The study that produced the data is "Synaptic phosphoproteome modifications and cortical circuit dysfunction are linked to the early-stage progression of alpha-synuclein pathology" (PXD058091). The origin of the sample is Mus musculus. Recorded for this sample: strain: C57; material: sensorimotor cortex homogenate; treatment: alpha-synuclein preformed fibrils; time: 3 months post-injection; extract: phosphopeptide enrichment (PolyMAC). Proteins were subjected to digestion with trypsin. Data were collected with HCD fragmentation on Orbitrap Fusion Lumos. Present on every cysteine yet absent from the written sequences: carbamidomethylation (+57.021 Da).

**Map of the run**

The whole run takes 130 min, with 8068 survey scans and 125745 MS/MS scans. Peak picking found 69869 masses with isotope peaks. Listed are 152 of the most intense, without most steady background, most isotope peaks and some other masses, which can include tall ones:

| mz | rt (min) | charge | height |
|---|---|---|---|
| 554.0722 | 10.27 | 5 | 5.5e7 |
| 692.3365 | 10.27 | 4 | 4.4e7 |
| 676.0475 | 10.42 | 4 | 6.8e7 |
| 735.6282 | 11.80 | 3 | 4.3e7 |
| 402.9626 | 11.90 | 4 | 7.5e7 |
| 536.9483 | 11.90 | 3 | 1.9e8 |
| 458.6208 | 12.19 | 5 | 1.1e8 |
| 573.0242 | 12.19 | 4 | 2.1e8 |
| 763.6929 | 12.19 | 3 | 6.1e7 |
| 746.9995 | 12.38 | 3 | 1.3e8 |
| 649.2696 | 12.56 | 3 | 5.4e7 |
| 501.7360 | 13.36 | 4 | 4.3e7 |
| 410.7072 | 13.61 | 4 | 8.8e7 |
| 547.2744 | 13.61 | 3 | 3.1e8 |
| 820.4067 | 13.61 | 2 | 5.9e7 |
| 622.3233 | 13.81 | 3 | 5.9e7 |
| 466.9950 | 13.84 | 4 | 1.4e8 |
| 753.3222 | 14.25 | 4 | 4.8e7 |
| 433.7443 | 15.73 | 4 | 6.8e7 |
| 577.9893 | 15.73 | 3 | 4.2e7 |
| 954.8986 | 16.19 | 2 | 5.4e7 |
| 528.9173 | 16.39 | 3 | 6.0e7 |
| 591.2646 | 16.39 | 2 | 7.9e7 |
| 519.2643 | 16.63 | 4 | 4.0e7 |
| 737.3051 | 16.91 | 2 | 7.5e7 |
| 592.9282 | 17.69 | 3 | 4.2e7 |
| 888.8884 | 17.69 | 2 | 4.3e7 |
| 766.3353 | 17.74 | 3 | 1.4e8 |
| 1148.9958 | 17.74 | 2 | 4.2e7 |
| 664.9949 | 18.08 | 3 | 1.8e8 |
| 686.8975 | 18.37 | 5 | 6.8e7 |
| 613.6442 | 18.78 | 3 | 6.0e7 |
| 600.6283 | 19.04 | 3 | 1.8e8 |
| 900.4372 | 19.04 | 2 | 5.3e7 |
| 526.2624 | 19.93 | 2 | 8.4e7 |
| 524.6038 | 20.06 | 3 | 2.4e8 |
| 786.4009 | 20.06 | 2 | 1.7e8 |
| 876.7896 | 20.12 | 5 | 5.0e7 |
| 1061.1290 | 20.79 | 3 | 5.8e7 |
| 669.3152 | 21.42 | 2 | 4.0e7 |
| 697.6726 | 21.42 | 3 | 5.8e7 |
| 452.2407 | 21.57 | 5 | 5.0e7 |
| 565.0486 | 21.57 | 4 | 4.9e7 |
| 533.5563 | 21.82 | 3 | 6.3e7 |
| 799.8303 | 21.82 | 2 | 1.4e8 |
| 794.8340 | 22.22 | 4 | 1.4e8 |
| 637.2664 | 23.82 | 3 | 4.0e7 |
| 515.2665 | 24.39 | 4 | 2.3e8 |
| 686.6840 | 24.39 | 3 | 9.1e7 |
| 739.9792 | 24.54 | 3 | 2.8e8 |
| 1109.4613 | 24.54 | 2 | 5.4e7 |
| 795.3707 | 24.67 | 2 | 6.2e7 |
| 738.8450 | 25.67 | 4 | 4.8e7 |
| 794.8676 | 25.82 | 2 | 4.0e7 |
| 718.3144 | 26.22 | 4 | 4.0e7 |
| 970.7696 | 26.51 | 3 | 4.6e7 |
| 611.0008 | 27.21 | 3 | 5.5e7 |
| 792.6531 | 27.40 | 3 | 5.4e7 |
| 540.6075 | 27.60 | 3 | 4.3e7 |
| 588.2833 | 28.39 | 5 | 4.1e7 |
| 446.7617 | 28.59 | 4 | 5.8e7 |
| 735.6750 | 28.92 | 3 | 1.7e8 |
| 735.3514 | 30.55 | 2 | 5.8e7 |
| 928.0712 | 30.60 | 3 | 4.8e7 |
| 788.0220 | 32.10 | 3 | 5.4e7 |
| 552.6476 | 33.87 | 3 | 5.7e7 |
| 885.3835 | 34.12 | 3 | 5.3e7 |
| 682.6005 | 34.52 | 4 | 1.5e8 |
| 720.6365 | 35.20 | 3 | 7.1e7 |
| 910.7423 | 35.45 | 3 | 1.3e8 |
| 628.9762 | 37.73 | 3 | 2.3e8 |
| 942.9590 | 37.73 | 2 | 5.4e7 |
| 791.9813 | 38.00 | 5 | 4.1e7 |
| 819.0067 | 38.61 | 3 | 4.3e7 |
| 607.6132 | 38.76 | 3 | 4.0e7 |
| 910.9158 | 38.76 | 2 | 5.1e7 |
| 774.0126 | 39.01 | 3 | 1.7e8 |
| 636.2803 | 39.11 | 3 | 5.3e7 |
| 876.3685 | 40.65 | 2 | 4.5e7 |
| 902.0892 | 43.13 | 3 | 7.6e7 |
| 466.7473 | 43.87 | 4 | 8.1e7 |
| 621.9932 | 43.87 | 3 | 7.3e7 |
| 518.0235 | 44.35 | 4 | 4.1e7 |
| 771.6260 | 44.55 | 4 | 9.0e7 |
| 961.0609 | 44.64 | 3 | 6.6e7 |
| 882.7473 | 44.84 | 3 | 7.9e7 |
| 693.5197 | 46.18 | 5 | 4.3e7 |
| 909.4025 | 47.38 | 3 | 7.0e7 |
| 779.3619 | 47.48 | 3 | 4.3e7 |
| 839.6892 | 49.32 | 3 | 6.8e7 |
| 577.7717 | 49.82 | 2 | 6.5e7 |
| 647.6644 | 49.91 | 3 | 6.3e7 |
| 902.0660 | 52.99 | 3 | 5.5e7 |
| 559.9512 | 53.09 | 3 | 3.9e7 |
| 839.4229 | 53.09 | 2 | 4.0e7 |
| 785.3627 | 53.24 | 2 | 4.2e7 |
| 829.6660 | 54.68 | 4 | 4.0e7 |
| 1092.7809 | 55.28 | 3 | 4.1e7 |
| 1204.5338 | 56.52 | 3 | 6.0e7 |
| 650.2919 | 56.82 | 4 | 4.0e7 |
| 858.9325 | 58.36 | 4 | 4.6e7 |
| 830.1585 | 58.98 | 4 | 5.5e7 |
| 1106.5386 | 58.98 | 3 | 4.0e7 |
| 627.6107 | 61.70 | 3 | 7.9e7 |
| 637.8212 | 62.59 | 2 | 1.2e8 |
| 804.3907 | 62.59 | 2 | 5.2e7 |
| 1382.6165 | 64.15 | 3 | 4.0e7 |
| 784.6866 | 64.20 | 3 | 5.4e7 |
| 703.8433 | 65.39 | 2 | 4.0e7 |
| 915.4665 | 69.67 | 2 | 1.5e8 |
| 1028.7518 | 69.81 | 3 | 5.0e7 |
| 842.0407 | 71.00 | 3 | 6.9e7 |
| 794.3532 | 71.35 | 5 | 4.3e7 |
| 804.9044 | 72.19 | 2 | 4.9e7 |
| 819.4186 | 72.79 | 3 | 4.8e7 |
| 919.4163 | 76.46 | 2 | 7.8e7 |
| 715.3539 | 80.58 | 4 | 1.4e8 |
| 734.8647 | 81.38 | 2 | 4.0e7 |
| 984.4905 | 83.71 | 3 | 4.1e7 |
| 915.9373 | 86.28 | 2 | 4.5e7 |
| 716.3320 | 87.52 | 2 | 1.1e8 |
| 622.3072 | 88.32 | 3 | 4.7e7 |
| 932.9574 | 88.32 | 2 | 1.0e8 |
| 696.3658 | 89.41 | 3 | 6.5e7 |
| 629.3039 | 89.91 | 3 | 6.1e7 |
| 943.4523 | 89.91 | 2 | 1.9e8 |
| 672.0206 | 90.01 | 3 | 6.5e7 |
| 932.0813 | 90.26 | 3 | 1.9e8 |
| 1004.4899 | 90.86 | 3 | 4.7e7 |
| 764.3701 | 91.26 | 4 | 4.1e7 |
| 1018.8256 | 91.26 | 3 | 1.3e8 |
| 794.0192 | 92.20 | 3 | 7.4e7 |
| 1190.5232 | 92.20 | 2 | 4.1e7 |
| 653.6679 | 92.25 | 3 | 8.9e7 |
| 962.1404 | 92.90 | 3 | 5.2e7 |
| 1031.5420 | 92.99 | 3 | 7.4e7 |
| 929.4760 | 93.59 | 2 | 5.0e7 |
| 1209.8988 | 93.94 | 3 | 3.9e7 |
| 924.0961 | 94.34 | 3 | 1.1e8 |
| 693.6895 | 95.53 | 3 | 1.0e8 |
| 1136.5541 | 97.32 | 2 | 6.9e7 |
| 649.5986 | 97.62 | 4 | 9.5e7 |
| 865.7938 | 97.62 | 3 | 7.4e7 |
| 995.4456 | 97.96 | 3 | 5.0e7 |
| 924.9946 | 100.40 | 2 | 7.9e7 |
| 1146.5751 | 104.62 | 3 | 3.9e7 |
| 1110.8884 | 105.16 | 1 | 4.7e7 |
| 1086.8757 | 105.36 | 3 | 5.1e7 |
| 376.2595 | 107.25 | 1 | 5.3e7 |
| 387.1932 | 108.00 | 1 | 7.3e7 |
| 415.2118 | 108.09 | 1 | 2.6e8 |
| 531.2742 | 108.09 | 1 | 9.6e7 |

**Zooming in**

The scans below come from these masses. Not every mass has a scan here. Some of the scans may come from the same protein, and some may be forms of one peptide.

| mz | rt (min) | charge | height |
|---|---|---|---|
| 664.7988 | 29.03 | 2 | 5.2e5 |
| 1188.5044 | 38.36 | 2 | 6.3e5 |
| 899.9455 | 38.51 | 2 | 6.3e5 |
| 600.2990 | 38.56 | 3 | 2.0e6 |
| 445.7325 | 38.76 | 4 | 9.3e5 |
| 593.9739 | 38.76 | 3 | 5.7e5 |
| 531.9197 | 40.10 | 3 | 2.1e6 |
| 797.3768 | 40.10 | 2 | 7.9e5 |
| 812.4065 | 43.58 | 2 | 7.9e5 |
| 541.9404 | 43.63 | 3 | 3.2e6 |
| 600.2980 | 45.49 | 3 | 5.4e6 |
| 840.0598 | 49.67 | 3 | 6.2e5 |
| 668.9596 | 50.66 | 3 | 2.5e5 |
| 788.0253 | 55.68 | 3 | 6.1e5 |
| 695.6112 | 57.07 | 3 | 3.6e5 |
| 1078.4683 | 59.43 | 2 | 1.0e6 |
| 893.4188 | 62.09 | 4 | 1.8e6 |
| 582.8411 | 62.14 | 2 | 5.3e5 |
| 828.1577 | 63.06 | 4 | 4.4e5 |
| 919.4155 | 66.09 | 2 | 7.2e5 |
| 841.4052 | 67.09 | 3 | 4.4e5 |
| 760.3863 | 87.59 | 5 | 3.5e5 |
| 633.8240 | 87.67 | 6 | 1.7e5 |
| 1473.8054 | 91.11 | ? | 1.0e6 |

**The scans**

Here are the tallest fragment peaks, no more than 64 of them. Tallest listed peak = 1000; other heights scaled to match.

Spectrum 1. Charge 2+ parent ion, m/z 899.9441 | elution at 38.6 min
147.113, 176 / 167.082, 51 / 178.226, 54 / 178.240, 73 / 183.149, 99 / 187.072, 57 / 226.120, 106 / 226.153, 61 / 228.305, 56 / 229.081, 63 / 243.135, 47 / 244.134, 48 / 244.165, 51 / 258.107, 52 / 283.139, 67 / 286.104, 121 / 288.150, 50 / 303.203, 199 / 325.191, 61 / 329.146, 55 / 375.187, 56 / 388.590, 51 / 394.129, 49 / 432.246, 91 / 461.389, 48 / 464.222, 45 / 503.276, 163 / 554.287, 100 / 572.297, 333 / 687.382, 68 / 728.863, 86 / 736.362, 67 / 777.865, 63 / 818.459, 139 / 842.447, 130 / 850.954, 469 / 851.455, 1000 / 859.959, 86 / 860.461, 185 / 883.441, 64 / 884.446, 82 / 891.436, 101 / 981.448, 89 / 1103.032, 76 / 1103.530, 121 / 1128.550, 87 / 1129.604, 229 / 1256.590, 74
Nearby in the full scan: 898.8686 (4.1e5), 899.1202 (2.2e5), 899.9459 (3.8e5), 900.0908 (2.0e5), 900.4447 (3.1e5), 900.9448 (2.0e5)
Suggested sequence: RMSKS(ph)PVDSSVLEGVK
Probability correct: 0.99
Protein: PEX5-related protein (Pex5l, Q8C437)
Labelled peaks:
147.113: y1
303.203: y3
432.246: y4
818.459: y8
1129.604: y11
288.150: b2
503.276: b4
572.297: b5-H3PO4
883.441: b8-H3PO4
850.954: prec-H3PO4(2+)
891.436: prec-NH3(2+)

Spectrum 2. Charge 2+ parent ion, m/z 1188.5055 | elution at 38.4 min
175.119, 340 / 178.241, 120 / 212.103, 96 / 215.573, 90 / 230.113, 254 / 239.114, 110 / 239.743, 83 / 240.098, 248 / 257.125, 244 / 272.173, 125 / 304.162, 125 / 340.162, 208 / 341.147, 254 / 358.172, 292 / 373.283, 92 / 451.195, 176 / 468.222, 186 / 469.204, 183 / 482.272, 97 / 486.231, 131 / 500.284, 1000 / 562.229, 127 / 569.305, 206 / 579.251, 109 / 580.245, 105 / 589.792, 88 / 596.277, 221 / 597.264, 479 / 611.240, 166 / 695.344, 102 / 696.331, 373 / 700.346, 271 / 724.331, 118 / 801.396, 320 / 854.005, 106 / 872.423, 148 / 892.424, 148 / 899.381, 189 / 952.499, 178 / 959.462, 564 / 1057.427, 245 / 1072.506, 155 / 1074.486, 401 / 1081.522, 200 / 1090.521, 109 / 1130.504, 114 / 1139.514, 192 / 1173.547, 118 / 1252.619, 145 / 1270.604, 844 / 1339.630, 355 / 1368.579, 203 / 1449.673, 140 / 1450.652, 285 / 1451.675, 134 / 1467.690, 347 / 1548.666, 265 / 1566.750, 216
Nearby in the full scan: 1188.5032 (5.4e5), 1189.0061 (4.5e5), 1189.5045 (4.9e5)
Suggested sequence: QQTQQVQS(ph)PVDSATMS(ph)PVER
Probability correct: 0.99
Protein: RAS protein activator like 2 (Rasal2, E9PW37)
Labelled peaks:
175.119: y1
304.162: y2
500.284: y4
899.381: y7
1057.427: y9
1368.579: y12
257.125: b2
358.172: b3
486.231: b4
482.272: y4-H2O
569.305: y5-H3PO4
700.346: y6-H3PO4
801.396: y7-H3PO4
872.423: y8-H3PO4
959.462: y9-H3PO4
1074.486: y10-H3PO4
1173.547: y11-H3PO4
1270.604: y12-H3PO4
239.114: b2-H2O
240.098: b2-NH3
340.162: b3-H2O
341.147: b3-NH3
468.222: b4-H2O
469.204: b4-NH3
596.277: b5-H2O
597.264: b5-NH3
695.344: b6-H2O
696.331: b6-NH3
1139.514: prec-H3PO4(2+)
212.103: int. QT-H2O
230.113: int. QT

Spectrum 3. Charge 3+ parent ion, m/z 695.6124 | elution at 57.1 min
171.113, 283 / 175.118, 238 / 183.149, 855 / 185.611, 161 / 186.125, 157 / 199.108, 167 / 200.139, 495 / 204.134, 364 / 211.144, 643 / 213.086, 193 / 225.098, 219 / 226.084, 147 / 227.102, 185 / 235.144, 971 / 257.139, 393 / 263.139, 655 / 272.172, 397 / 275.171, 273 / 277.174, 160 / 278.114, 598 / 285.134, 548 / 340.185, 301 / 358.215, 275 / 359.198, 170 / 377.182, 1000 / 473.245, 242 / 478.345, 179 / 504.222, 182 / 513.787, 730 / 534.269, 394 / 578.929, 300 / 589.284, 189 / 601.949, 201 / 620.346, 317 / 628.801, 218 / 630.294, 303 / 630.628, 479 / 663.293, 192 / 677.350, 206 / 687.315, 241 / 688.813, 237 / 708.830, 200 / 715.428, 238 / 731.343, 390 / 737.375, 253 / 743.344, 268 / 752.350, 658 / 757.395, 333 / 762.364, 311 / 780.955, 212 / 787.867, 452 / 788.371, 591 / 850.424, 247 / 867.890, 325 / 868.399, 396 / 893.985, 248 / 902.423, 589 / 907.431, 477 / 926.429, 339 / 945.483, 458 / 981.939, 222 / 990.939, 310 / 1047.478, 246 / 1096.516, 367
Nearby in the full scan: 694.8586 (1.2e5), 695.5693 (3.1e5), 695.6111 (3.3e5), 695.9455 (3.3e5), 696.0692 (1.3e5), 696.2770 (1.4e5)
Suggested sequence: HFGS(ph)S(ph)SETFSTHMTLAGK
Probability correct: 0.20
Alternatives: HFGS(ph)SS(ph)ETFSTHMTLAGK, probability 0.20; HFGSS(ph)S(ph)ETFSTHMTLAGK, probability 0.15; HFGS(ph)SSET(ph)FSTHMTLAGK, probability 0.15
Protein: DmX-like protein 1 (Dmxl1, Q6PNC0), if the peptide is right
Labelled peaks (first sequence):
204.134: y2
275.171: y3
620.346: y6
945.483: y9
473.245: y9(2+)
285.134: b2
186.125: y2-H2O
257.139: a2

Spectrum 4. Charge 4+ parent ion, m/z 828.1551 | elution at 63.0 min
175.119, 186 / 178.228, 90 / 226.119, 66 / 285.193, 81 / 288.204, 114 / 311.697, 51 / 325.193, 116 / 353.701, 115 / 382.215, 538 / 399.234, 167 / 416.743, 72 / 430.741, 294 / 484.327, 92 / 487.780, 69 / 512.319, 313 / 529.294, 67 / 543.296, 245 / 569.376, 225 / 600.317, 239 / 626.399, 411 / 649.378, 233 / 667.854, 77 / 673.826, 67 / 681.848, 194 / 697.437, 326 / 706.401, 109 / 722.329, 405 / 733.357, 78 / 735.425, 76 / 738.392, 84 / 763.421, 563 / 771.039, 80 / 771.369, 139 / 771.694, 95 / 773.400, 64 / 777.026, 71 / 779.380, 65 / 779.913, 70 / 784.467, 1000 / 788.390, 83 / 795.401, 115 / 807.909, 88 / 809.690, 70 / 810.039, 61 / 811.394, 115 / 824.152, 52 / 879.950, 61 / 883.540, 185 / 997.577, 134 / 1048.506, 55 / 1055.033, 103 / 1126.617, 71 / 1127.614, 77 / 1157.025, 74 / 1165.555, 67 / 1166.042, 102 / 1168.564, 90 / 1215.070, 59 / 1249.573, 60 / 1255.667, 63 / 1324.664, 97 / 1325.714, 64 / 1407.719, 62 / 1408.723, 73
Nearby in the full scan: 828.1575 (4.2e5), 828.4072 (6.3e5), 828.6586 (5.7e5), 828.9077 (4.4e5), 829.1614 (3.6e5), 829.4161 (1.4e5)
Suggested sequence: RLEIHGGPPQNYISSHTS(ph)EENVSAGPAILR
Probability correct: 0.30
Alternatives: RLEIHGGPPQNYISS(ph)HTSEENVSAGPAILR, probability 0.30; RLEIHGGPPQNYIS(ph)SHTSEENVSAGPAILR, probability 0.20; RLEIHGGPPQNYISSHT(ph)SEENVSAGPAILR, probability 0.15
Protein: DmX-like protein 1 (Dmxl1, Q6PNC0)
Labelled peaks (first sequence):
175.119: y1
288.204: y2
569.376: y5
285.193: y5(2+)
626.399: y6
697.437: y7
784.467: y8
883.540: y9
997.577: y10
1126.617: y11
1255.667: y12
399.234: b3
512.319: b4
649.378: b5
325.193: b5(2+)
706.401: b6
353.701: b6(2+)
763.421: b7
382.215: b7(2+)
430.741: b8(2+)
543.296: b10(2+)
600.317: b11(2+)
681.848: b12(2+)
738.392: b13(2+)
1157.025: b20(2+)
809.690: b21(3+)
773.400: b14-NH3(2+)
484.327: a4
735.425: a7
226.119: int. PQ
1127.614: y11+i

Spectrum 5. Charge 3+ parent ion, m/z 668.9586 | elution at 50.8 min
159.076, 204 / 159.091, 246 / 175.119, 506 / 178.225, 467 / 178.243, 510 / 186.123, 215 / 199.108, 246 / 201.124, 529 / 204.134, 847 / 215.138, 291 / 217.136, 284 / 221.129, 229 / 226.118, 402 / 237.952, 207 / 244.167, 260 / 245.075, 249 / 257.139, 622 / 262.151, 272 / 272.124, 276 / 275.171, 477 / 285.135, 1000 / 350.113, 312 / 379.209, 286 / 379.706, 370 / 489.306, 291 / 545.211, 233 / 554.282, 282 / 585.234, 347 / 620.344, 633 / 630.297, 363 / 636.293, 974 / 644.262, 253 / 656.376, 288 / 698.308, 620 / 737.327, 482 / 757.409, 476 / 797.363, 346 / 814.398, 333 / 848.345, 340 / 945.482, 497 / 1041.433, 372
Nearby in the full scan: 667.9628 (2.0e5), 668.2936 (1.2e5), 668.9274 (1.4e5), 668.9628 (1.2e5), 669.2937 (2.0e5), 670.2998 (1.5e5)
Suggested sequence: HFGS(ph)SSETFSTHMTLAGK
Probability correct: 0.30
Alternatives: HFGSS(ph)SETFSTHMTLAGK, probability 0.20; HFGSSS(ph)ETFSTHMTLAGK, probability 0.20; HFGSSSET(ph)FSTHMTLAGK, probability 0.15
Protein: DmX-like protein 1 (Dmxl1, Q6PNC0)
Labelled peaks (first sequence):
204.134: y2
275.171: y3
489.306: y5
620.344: y6
757.409: y7
379.209: y7(2+)
945.482: y9
285.135: b2
186.123: y2-H2O
585.234: b6-H3PO4
644.262: b12-H3PO4(2+)
257.139: a2
636.293: prec-H3PO4(3+)
215.138: int. TL

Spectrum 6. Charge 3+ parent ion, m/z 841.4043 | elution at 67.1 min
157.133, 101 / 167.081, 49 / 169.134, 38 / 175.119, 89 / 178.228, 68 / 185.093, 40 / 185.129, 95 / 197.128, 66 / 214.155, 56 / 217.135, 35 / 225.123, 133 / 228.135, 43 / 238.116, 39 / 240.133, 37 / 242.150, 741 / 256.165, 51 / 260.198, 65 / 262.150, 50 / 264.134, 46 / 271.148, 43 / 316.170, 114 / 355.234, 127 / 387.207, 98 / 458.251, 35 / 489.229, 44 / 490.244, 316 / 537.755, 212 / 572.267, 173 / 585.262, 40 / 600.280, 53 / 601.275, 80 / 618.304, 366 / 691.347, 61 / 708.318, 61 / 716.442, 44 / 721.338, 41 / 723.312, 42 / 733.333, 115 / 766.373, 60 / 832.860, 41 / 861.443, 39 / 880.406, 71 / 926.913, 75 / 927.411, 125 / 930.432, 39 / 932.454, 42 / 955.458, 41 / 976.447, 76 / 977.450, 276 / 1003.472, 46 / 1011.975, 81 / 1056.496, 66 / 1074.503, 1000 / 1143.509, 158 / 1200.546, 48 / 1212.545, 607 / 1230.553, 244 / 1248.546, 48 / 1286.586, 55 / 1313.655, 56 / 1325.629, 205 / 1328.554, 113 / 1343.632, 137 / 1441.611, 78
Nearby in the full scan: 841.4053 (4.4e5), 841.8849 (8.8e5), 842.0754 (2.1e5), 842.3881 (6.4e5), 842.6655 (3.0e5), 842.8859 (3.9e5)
Suggested sequence: ALMALAVSYTNTSHQQDACEALK
Probability correct: 0.90
Protein: PEX5-related protein (Pex5l, Q8C437)
Labelled peaks:
260.198: y2
691.347: y6
600.280: y10(2+)
1286.586: y11
926.913: y16(2+)
976.447: y17(2+)
1011.975: y18(2+)
185.129: b2
316.170: b3
387.207: b4
157.133: a2
927.411: y16(2+)+i

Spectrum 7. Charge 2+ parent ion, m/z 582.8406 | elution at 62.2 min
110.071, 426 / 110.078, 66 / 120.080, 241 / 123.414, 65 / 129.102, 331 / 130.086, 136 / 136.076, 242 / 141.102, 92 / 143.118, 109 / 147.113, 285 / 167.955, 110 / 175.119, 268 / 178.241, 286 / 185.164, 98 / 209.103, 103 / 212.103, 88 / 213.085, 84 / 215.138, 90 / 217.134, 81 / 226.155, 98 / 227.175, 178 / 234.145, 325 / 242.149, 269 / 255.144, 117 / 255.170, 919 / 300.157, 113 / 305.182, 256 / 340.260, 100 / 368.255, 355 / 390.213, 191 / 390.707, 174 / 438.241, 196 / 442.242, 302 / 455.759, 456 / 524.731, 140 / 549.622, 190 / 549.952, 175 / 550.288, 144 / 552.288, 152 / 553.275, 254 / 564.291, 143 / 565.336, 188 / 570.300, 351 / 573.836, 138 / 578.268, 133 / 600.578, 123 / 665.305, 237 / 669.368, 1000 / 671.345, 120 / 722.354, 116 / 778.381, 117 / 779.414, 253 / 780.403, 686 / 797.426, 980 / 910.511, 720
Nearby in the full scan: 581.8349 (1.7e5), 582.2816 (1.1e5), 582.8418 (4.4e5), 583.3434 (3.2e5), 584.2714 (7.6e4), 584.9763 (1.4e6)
Suggested sequence: unidentified

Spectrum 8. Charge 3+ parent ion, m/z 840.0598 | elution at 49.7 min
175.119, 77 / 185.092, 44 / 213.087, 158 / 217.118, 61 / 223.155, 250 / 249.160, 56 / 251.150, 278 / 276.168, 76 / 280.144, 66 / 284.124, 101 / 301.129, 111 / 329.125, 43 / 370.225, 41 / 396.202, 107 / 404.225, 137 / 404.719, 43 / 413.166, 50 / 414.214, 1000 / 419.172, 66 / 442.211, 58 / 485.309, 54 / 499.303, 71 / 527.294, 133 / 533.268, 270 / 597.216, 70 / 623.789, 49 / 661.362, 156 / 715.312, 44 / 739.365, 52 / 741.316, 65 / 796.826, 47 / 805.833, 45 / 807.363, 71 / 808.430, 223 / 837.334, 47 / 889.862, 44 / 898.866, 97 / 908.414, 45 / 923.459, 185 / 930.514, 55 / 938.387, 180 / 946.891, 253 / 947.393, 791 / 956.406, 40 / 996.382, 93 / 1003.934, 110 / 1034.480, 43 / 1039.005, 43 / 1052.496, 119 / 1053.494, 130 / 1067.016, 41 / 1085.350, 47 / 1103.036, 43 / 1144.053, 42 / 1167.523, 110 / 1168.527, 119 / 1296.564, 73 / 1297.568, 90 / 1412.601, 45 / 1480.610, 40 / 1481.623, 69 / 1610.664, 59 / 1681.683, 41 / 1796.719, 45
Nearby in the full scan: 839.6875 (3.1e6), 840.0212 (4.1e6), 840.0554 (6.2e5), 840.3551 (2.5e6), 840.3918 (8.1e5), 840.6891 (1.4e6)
Suggested sequence: RRGS(ph)GQDLAGPAPETLEQTEGATP
Probability correct: 0.90
Protein: 3',5'-cyclic-AMP phosphodiesterase 7B (Pde7b, Q9QXQ1)
Labelled peaks:
217.118: y2
370.225: b3
837.334: b7
419.172: b7(2+)
623.789: b12(2+)
908.414: b17(2+)
739.365: b7-H3PO4
923.459: b18-H3PO4(2+)
1067.016: b21-H3PO4(2+)

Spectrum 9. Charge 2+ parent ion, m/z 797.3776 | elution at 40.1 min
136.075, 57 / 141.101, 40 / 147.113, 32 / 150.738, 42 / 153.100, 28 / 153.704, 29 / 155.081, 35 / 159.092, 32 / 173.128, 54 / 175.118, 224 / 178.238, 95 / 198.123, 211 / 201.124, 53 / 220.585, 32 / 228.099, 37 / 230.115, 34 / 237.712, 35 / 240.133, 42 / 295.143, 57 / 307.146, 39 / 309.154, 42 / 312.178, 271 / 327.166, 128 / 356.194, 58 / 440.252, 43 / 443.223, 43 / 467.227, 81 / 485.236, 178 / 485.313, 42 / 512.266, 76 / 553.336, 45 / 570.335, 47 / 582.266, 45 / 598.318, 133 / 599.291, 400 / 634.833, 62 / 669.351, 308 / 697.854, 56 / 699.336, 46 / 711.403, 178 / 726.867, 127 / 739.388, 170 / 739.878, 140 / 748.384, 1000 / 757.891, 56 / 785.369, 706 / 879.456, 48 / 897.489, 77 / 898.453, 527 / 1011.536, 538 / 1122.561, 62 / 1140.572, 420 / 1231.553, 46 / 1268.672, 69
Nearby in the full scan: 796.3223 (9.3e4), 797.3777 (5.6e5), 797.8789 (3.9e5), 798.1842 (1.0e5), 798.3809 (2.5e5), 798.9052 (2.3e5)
Suggested sequence: TGS(ph)KELLWSAEHR
Probability correct: 0.95
Protein: PEX5-related protein (Pex5l, Q8C437)
Labelled peaks:
175.118: y1
312.178: y2
599.291: y5
785.369: y6
898.453: y7
1011.536: y8
1140.572: y9
1268.672: y10
634.833: y10(2+)
582.266: y5-NH3
1122.561: y9-H2O
669.351: y11-H3PO4(2+)
228.099: b3-H3PO4
356.194: b4-H3PO4
485.236: b5-H3PO4
598.318: b6-H3PO4
711.403: b7-H3PO4
897.489: b8-H3PO4
748.384: prec-H3PO4(2+)
159.092: immonium W

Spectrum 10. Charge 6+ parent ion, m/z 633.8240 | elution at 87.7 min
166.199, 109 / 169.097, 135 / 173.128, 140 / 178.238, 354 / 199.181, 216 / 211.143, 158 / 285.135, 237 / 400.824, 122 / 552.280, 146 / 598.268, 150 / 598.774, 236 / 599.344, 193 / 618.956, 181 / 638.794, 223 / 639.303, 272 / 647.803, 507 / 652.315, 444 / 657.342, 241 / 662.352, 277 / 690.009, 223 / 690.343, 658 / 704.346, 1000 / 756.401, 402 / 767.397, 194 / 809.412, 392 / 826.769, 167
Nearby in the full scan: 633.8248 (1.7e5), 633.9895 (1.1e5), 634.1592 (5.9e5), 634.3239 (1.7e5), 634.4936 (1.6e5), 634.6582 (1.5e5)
Suggested sequence: FHLNDLACHSVLPLLLTTSHHNALRT(ph)PNVGNQK
Probability correct: 0.30
Alternatives: FHLNDLACHSVLPLLLTTS(ph)HHNALRTPNVGNQK, probability 0.30; FHLNDLACHSVLPLLLT(ph)TSHHNALRTPNVGNQK, probability 0.15; FHLNDLACHSVLPLLLTT(ph)SHHNALRTPNVGNQK, probability 0.15
Protein: DmX-like protein 1 (Dmxl1, Q6PNC0)
Labelled peaks (first sequence):
756.401: y7
652.315: y17(3+)
690.009: y18(3+)
285.135: b2
598.268: b10(2+)
647.803: b11(2+)
704.346: b12(2+)
809.412: b14(2+)
638.794: b11-H2O(2+)
211.143: int. LP

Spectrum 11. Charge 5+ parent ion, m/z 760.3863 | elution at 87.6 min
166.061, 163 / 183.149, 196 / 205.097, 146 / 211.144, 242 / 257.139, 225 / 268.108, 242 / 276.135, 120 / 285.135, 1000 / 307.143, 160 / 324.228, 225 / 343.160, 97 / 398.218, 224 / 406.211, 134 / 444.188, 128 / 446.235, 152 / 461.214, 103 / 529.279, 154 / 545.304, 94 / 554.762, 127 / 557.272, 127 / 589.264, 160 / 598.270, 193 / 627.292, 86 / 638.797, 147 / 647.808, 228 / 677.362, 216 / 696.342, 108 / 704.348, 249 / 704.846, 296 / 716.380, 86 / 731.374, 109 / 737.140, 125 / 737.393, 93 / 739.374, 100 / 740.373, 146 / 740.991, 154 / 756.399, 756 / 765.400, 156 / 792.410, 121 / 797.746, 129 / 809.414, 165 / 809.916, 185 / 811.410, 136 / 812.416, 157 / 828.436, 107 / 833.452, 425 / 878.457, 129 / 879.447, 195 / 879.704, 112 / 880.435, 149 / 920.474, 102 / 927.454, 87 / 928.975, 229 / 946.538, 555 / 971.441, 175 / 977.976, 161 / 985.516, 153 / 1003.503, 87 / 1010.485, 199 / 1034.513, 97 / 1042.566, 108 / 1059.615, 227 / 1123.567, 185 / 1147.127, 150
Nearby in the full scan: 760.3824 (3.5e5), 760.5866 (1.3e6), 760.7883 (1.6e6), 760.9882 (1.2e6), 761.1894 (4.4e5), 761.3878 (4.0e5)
Suggested sequence: FHLNDLACHSVLPLLLTTSHHNALRT(ph)PNVGNQK
Probability correct: 0.75
Alternatives: FHLNDLACHSVLPLLLTTS(ph)HHNALRTPNVGNQK, probability 0.15; FHLNDLACHSVLPLLLTT(ph)SHHNALRTPNVGNQK, probability 0.05
Protein: DmX-like protein 1 (Dmxl1, Q6PNC0)
Labelled peaks (first sequence):
446.235: y4
545.304: y5
756.399: y7
696.342: y12(2+)
927.454: y16(2+)
977.976: y17(2+)
1034.513: y18(2+)
765.400: y20(3+)
797.746: y21(3+)
285.135: b2
398.218: b3
627.292: b5
740.373: b6
811.410: b7
406.211: b7(2+)
971.441: b8
554.762: b9(2+)
598.270: b10(2+)
647.808: b11(2+)
704.348: b12(2+)
809.414: b14(2+)
739.374: y7-NH3
878.457: y16-H3PO4(2+)
928.975: y17-H3PO4(2+)
985.516: y18-H3PO4(2+)
1147.127: y21-H3PO4(2+)
589.264: b10-H2O(2+)
638.797: b11-H2O(2+)
257.139: a2
183.149: int. LP-CO
211.144: int. LP
324.228: int. LPL
343.160: int. LND
704.846: b12(2+)+i
809.916: b14(2+)+i
Likely also present: FGANAILGVSLAVCK, 2+, precursor 760.42. Ions: b2 205.097, b3 276.135, y2 307.143, b5 461.214, y6 677.362, y8 833.452, y9 946.538

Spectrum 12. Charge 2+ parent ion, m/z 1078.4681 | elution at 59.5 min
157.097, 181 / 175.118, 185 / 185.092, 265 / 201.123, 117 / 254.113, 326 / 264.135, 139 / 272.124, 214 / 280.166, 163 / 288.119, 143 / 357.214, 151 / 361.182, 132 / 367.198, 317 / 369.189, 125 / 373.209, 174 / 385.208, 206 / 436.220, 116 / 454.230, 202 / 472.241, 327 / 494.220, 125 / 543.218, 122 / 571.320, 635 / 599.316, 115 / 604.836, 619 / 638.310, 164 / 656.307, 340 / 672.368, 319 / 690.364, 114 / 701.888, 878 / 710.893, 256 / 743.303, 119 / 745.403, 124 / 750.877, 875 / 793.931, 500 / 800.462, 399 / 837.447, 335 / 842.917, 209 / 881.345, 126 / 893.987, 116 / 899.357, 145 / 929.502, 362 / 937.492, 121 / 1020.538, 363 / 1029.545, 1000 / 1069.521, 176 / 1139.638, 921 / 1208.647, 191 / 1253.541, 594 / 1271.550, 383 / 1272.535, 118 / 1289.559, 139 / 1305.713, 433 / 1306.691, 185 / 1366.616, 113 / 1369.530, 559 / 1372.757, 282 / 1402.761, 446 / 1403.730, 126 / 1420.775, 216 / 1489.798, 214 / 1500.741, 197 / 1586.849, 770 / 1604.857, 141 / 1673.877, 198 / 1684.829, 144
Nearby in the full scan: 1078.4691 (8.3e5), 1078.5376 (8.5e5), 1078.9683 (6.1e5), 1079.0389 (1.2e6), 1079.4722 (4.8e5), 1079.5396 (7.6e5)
Suggested sequence: ISEASWLPEEHYS(ph)SSPEK
Probability correct: 0.30
Alternatives: ISEASWLPEEHYSSS(ph)PEK, probability 0.15; ISEASWLPEEHYSS(ph)SPEK, probability 0.15
Protein: DmX-like protein 1 (Dmxl1, Q6PNC0), if the peptide is right
Labelled peaks (first sequence):
373.209: y3
1369.530: y11
201.123: b2
1271.550: y11-H3PO4
656.307: b6-H2O

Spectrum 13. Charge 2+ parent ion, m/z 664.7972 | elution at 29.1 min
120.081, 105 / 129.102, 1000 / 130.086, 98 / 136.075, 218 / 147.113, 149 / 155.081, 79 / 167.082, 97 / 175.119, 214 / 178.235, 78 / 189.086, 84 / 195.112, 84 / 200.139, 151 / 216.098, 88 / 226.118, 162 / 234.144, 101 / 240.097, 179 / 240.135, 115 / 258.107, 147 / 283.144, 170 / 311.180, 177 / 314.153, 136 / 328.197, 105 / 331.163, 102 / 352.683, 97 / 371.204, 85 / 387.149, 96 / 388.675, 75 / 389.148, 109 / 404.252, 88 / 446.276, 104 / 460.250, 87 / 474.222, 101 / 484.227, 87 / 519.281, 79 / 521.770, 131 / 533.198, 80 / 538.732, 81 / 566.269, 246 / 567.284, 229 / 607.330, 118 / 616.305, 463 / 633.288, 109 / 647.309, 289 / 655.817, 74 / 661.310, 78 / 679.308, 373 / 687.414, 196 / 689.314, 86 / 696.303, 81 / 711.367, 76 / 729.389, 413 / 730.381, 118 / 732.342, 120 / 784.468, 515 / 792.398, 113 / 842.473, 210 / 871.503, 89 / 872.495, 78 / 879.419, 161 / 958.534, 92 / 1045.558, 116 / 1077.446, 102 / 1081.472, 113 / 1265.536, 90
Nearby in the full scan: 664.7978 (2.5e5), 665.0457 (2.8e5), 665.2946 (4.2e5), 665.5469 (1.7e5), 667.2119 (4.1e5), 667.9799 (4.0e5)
Suggested sequence: STS(ph)MLISSAHSK
Probability correct: 0.98
Protein: DmX-like protein 1 (Dmxl1, Q6PNC0)
Labelled peaks:
147.113: y1
234.144: y2
371.204: y3
616.305: y6
729.389: y7
842.473: y8
189.086: b2
129.102: y1-H2O
130.086: y1-NH3
521.770: y10-H3PO4(2+)
258.107: b3-H3PO4
389.148: b4-H3PO4
1077.446: b10-H2O

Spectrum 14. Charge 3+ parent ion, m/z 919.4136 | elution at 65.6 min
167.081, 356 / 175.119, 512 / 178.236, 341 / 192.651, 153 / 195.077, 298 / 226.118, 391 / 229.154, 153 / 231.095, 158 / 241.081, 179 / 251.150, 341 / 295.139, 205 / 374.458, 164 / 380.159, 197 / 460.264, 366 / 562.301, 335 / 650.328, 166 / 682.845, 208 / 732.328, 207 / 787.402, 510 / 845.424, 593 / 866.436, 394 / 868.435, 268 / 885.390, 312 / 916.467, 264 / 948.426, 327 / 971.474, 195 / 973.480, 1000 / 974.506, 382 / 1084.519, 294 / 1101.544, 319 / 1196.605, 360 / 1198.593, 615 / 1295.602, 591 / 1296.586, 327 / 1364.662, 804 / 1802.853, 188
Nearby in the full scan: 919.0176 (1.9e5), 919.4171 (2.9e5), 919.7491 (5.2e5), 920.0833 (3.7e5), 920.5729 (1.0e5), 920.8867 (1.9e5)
Suggested sequence: LHLES(ph)PQPSPQPS(ph)PQGAGNVDVWR
Probability correct: 0.90
Protein: Cdc42 effector protein 2 (Cdc42ep2, Q8JZX9)
Labelled peaks:
175.119: y1
460.264: y3
845.424: y7
916.467: y8
973.480: y9
1101.544: y10
1198.593: y11
251.150: b2
885.390: b7
1084.519: y10-NH3
1364.662: y13-H3PO4
682.845: y13-H3PO4(2+)
562.301: b5-H3PO4
787.402: b7-H3PO4
1196.605: b11-H3PO4
226.118: int. PQ

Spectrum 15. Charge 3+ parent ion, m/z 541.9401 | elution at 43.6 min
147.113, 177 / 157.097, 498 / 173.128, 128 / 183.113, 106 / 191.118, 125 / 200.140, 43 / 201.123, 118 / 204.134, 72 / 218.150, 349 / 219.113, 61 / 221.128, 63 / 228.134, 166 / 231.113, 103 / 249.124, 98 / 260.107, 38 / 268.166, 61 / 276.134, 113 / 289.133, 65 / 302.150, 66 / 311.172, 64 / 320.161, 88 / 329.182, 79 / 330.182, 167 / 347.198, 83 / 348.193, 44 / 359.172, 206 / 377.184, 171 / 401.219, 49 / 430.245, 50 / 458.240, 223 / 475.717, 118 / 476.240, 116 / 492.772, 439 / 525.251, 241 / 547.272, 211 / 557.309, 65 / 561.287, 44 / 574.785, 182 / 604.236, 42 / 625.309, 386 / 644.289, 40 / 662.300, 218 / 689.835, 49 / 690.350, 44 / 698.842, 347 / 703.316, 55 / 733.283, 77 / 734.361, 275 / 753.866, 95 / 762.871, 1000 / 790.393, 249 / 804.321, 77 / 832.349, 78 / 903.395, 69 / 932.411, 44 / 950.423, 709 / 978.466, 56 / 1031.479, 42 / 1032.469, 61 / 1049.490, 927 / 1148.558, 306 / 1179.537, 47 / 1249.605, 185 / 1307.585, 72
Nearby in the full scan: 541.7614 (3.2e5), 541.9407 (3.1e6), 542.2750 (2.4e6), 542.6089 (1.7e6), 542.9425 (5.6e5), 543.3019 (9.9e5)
Suggested sequence: VGAFTVVCKDAEEAK
Probability correct: 0.99
Protein: Aspartate aminotransferase, mitochondrial (Got2, P05202)
Labelled peaks:
147.113: y1
218.150: y2
476.240: y4
547.272: y5
662.300: y6
790.393: y7
950.423: y8
475.717: y8(2+)
1049.490: y9
525.251: y9(2+)
1249.605: y11
625.309: y11(2+)
698.842: y12(2+)
734.361: y13(2+)
762.871: y14(2+)
157.097: b2
228.134: b3
201.123: y2-NH3
329.182: y3-H2O
644.289: y6-H2O
932.411: y8-H2O
1031.479: y9-H2O
1032.469: y9-NH3
689.835: y12-H2O(2+)
753.866: y14-H2O(2+)
458.240: b5-H2O
557.309: b6-H2O
200.140: a3
191.118: int. AF-CO
219.113: int. AF
221.128: int. FT-CO
231.113: int. FT-H2O
249.124: int. FT
260.107: int. VC
276.134: int. GAF
289.133: int. CK
302.150: int. AFT-H2O
320.161: int. AFT
330.182: int. FTV-H2O
348.193: int. FTV
359.172: int. VVC
377.184: int. GAFT

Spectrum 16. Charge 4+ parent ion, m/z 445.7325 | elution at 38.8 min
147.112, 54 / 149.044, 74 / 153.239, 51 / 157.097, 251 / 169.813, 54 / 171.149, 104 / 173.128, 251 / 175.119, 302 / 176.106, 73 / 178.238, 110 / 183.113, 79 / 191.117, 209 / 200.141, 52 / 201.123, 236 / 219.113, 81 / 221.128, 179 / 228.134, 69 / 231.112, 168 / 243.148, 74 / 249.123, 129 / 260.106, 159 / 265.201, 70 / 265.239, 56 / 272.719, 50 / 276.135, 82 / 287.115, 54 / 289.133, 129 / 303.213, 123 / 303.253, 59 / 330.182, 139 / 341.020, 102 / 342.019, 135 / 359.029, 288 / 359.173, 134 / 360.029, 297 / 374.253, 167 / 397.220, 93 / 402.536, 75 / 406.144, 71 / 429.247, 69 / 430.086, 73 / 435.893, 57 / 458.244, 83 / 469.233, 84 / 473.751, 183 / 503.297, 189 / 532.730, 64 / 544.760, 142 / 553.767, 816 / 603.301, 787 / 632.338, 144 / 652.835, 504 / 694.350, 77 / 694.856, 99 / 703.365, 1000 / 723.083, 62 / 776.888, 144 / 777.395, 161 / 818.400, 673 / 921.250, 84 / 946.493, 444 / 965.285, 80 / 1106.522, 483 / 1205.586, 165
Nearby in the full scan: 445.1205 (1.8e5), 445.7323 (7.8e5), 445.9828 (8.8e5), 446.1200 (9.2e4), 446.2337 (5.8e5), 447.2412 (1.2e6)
Against scan 15, the neutral mass is about 156.10 Da heavier. Recurring here: scan 15's b2 and b3. Moved by the same mass: that scan's y1 to 303.213 (y2 here), y2 to 374.253 (y3 here), y4 to 632.338 (y5 here), y5 to 703.365 (y6 here), y6 to 818.400 (y7 here).
Suggested sequence: VGAFTVVCKDAEEAKR
Probability correct: 0.99
Protein: Aspartate aminotransferase, mitochondrial (Got2, P05202)
Labelled peaks:
175.119: y1
303.213: y2
374.253: y3
503.297: y4
632.338: y5
703.365: y6
818.400: y7
946.493: y8
473.751: y8(2+)
1106.522: y9
553.767: y9(2+)
1205.586: y10
603.301: y10(2+)
402.536: y10(3+)
652.835: y11(2+)
776.888: y13(2+)
157.097: b2
228.134: b3
243.148: y4-H2O(2+)
544.760: y9-H2O(2+)
694.350: y12-H2O(2+)
458.244: b5-H2O
200.141: a3
173.128: int. TV-CO
183.113: int. TV-H2O
191.117: int. AF-CO
201.123: int. TV
219.113: int. AF
221.128: int. FT-CO
231.112: int. FT-H2O
249.123: int. FT
260.106: int. VC
276.135: int. GAF
289.133: int. CK
359.173: int. VVC
694.856: y12-H2O(2+)+i
777.395: y13(2+)+i

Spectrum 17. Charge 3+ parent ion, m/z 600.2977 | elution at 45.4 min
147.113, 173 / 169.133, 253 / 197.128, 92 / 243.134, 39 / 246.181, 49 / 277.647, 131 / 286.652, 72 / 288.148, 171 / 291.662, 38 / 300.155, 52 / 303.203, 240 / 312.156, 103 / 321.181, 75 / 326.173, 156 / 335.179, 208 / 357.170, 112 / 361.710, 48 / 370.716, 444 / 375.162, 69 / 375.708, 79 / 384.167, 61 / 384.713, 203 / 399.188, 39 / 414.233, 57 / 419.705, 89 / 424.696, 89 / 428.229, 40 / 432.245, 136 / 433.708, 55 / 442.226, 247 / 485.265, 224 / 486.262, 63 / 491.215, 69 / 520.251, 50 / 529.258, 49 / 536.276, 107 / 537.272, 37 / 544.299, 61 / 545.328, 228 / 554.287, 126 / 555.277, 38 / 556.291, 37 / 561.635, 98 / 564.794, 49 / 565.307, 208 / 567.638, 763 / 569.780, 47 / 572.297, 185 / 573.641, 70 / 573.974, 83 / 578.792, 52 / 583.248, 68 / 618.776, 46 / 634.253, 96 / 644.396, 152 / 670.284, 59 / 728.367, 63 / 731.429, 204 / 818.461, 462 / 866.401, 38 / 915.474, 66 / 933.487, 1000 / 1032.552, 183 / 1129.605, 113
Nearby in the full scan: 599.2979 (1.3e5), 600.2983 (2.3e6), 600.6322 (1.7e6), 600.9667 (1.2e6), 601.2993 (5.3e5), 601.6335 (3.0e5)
Same neutral mass as scan 1, at another charge, but 7 min later. A modification may sit on another residue here, which would move the fragments between the two sites. Recurring here: scan 1's b2, y1, y3, y4, y8 and y11.
Suggested sequence: RMS(ph)KSPVDSSVLEGVK
Probability correct: 0.95
Protein: PEX5-related protein (Pex5l, Q8C437)
Labelled peaks:
147.113: y1
246.181: y2
303.203: y3
432.245: y4
545.328: y5
644.396: y6
731.429: y7
818.461: y8
933.487: y9
1032.552: y10
1129.605: y11
565.307: y11(2+)
288.148: b2
583.248: b4
384.167: b6(2+)
866.401: b7
491.215: b8(2+)
414.233: y4-H2O
915.474: y9-H2O
357.170: b3-H3PO4
485.265: b4-H3PO4
243.134: b4-H3PO4(2+)
572.297: b5-H3PO4
286.652: b5-H3PO4(2+)
335.179: b6-H3PO4(2+)
375.162: b6-H2O(2+)
384.713: b7-H3PO4(2+)
424.696: b7-H2O(2+)
442.226: b8-H3PO4(2+)
529.258: b10-H3PO4(2+)
578.792: b11-H3PO4(2+)
618.776: b11-H2O(2+)
728.367: b14-H3PO4(2+)
567.638: prec-H3PO4(3+)
169.133: int. PV-CO
197.128: int. PV
300.155: int. LEG
312.156: int. PVD
399.188: int. SPVD

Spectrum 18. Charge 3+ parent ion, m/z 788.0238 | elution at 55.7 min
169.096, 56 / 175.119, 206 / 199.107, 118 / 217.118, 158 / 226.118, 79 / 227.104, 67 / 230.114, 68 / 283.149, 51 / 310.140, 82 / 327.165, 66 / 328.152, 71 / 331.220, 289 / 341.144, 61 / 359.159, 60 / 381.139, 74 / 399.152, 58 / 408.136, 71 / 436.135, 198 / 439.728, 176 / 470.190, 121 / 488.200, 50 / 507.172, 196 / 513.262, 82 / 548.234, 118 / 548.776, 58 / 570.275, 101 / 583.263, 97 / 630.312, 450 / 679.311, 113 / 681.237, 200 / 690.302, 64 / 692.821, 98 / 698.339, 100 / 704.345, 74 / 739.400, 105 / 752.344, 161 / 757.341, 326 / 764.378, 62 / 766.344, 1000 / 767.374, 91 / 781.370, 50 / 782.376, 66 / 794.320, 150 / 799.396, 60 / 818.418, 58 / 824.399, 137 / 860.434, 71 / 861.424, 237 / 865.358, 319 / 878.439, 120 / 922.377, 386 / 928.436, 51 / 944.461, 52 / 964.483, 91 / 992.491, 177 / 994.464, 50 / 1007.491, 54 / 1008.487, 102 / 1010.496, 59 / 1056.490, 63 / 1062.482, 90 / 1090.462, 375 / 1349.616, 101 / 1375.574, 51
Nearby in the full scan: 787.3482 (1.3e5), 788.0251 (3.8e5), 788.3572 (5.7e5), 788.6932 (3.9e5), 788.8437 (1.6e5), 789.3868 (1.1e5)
Suggested sequence: RGS(ph)GQDLAGPAPETLEQTEGATP
Probability correct: 0.90
Protein: 3',5'-cyclic-AMP phosphodiesterase 7B (Pde7b, Q9QXQ1)
Labelled peaks:
217.118: y2
681.237: b6
794.320: b7
865.358: b8
922.377: b9
1090.462: b11
199.107: y2-H2O
327.165: y4-H2O
928.436: y9-NH3
283.149: b3-H3PO4
583.263: b6-H3PO4
767.374: b8-H3PO4
824.399: b9-H3PO4
992.491: b11-H3PO4
757.341: b15-NH3(2+)
226.118: int. AGP
230.114: int. GAT
310.140: int. PET-H2O
328.152: int. PET
341.144: int. EQT-H2O
359.159: int. EQT
488.200: int. EQTE
570.275: int. PETLE
698.339: int. PETLEQ

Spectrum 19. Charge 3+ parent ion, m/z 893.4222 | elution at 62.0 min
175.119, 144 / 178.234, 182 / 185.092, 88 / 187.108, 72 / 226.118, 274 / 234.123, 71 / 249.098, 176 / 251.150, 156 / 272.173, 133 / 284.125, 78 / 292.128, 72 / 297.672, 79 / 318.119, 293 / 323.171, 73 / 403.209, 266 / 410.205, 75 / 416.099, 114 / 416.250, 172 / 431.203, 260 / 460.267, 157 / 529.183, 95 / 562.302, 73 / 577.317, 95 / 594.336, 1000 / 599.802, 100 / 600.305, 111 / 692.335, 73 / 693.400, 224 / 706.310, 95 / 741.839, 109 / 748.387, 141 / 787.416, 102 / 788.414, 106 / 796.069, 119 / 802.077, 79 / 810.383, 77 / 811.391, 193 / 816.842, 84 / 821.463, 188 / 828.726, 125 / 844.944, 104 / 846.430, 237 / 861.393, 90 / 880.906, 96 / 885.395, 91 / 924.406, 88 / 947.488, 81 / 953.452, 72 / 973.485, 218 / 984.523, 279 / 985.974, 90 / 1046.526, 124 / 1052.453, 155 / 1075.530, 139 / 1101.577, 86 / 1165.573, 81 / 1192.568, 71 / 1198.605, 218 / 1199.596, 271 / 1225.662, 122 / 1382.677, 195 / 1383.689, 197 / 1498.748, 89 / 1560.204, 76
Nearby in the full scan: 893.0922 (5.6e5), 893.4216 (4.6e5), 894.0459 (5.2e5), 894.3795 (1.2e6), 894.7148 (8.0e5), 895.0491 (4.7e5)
Suggested sequence: LHLES(ph)PQPSPQPSPQGAGNVDVWR at M+2
Probability correct: 0.80
Alternatives: LHLESPQPS(ph)PQPSPQGAGNVDVWR at M+2, probability 0.05
Protein: Cdc42 effector protein 2 (Cdc42ep2, Q8JZX9)
Labelled peaks (first sequence):
175.119: y1
460.267: y3
788.414: y6
973.485: y9
1198.605: y11
599.802: y11(2+)
1382.677: y13
251.150: b2
885.395: b7
880.906: b16(2+)
562.302: b5-H3PO4
787.416: b7-H3PO4
1052.453: b9-NH3
600.305: y11(2+)+i
1383.689: y13+i

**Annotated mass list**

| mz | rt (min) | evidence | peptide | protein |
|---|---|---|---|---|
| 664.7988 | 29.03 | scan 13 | STS(ph)MLISSAHSK | Dmxl1 |
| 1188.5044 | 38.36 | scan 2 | QQTQQVQS(ph)PVDSATMS(ph)PVER | Rasal2 |
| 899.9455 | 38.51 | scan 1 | RMSKS(ph)PVDSSVLEGVK | Pex5l |
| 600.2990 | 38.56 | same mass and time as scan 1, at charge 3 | RMSKS(ph)PVDSSVLEGVK | Pex5l |
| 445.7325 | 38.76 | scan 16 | VGAFTVVCKDAEEAKR | Got2 |
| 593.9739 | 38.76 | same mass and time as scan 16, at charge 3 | VGAFTVVCKDAEEAKR | Got2 |
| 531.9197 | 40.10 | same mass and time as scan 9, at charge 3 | TGS(ph)KELLWSAEHR | Pex5l |
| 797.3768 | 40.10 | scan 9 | TGS(ph)KELLWSAEHR | Pex5l |
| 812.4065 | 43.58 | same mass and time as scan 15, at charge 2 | VGAFTVVCKDAEEAK | Got2 |
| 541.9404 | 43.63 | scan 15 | VGAFTVVCKDAEEAK | Got2 |
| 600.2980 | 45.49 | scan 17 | RMS(ph)KSPVDSSVLEGVK | Pex5l |
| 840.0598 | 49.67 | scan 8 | RRGS(ph)GQDLAGPAPETLEQTEGATP | Pde7b |
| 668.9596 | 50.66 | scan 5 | HFGS(ph)SSETFSTHMTLAGK (site uncertain) | Dmxl1 |
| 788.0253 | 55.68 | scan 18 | RGS(ph)GQDLAGPAPETLEQTEGATP | Pde7b |
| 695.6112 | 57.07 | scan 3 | HFGS(ph)S(ph)SETFSTHMTLAGK (only a guess) | Dmxl1, if the peptide is right |
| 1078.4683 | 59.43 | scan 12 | ISEASWLPEEHYS(ph)SSPEK (only a guess) | Dmxl1, if the peptide is right |
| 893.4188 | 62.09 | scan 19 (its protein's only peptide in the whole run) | LHLES(ph)PQPSPQPSPQGAGNVDVWR at M+2 (site uncertain) | Cdc42ep2 (rests on one peptide) |
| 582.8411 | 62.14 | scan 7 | unassigned | - |
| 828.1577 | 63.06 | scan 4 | RLEIHGGPPQNYISSHTS(ph)EENVSAGPAILR (site uncertain) | Dmxl1 |
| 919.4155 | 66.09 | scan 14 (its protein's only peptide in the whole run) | LHLES(ph)PQPSPQPS(ph)PQGAGNVDVWR | Cdc42ep2 (rests on one peptide) |
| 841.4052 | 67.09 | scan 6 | ALMALAVSYTNTSHQQDACEALK | Pex5l |
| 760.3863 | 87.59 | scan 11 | FHLNDLACHSVLPLLLTTSHHNALRT(ph)PNVGNQK (site uncertain) | Dmxl1 |
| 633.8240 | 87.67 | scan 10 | FHLNDLACHSVLPLLLTTSHHNALRT(ph)PNVGNQK (site uncertain) | Dmxl1 |
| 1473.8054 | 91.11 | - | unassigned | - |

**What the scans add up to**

- Scans 1, 6, 9 and 17: 3 peptides of PEX5-related protein (Pex5l, Q8C437). These scans cover residues 144-156, 337-359 and 384-399 of its 567 residues.
- Scans 4, 5, 10, 11 and 13: 4 peptides of DmX-like protein 1 (Dmxl1, Q6PNC0). These scans cover residues 570-581, 636-668, 1826-1843 and 2526-2555 of its 3013 residues. Scans 3 and 12 may belong here too.
- Scans 8 and 18: 2 peptides of 3',5'-cyclic-AMP phosphodiesterase 7B (Pde7b, Q9QXQ1). These scans cover residues 423-446 of its 446 residues.
- Scans 15 and 16: 2 peptides of Aspartate aminotransferase, mitochondrial (Got2, P05202). These scans cover residues 288-303 of its 430 residues.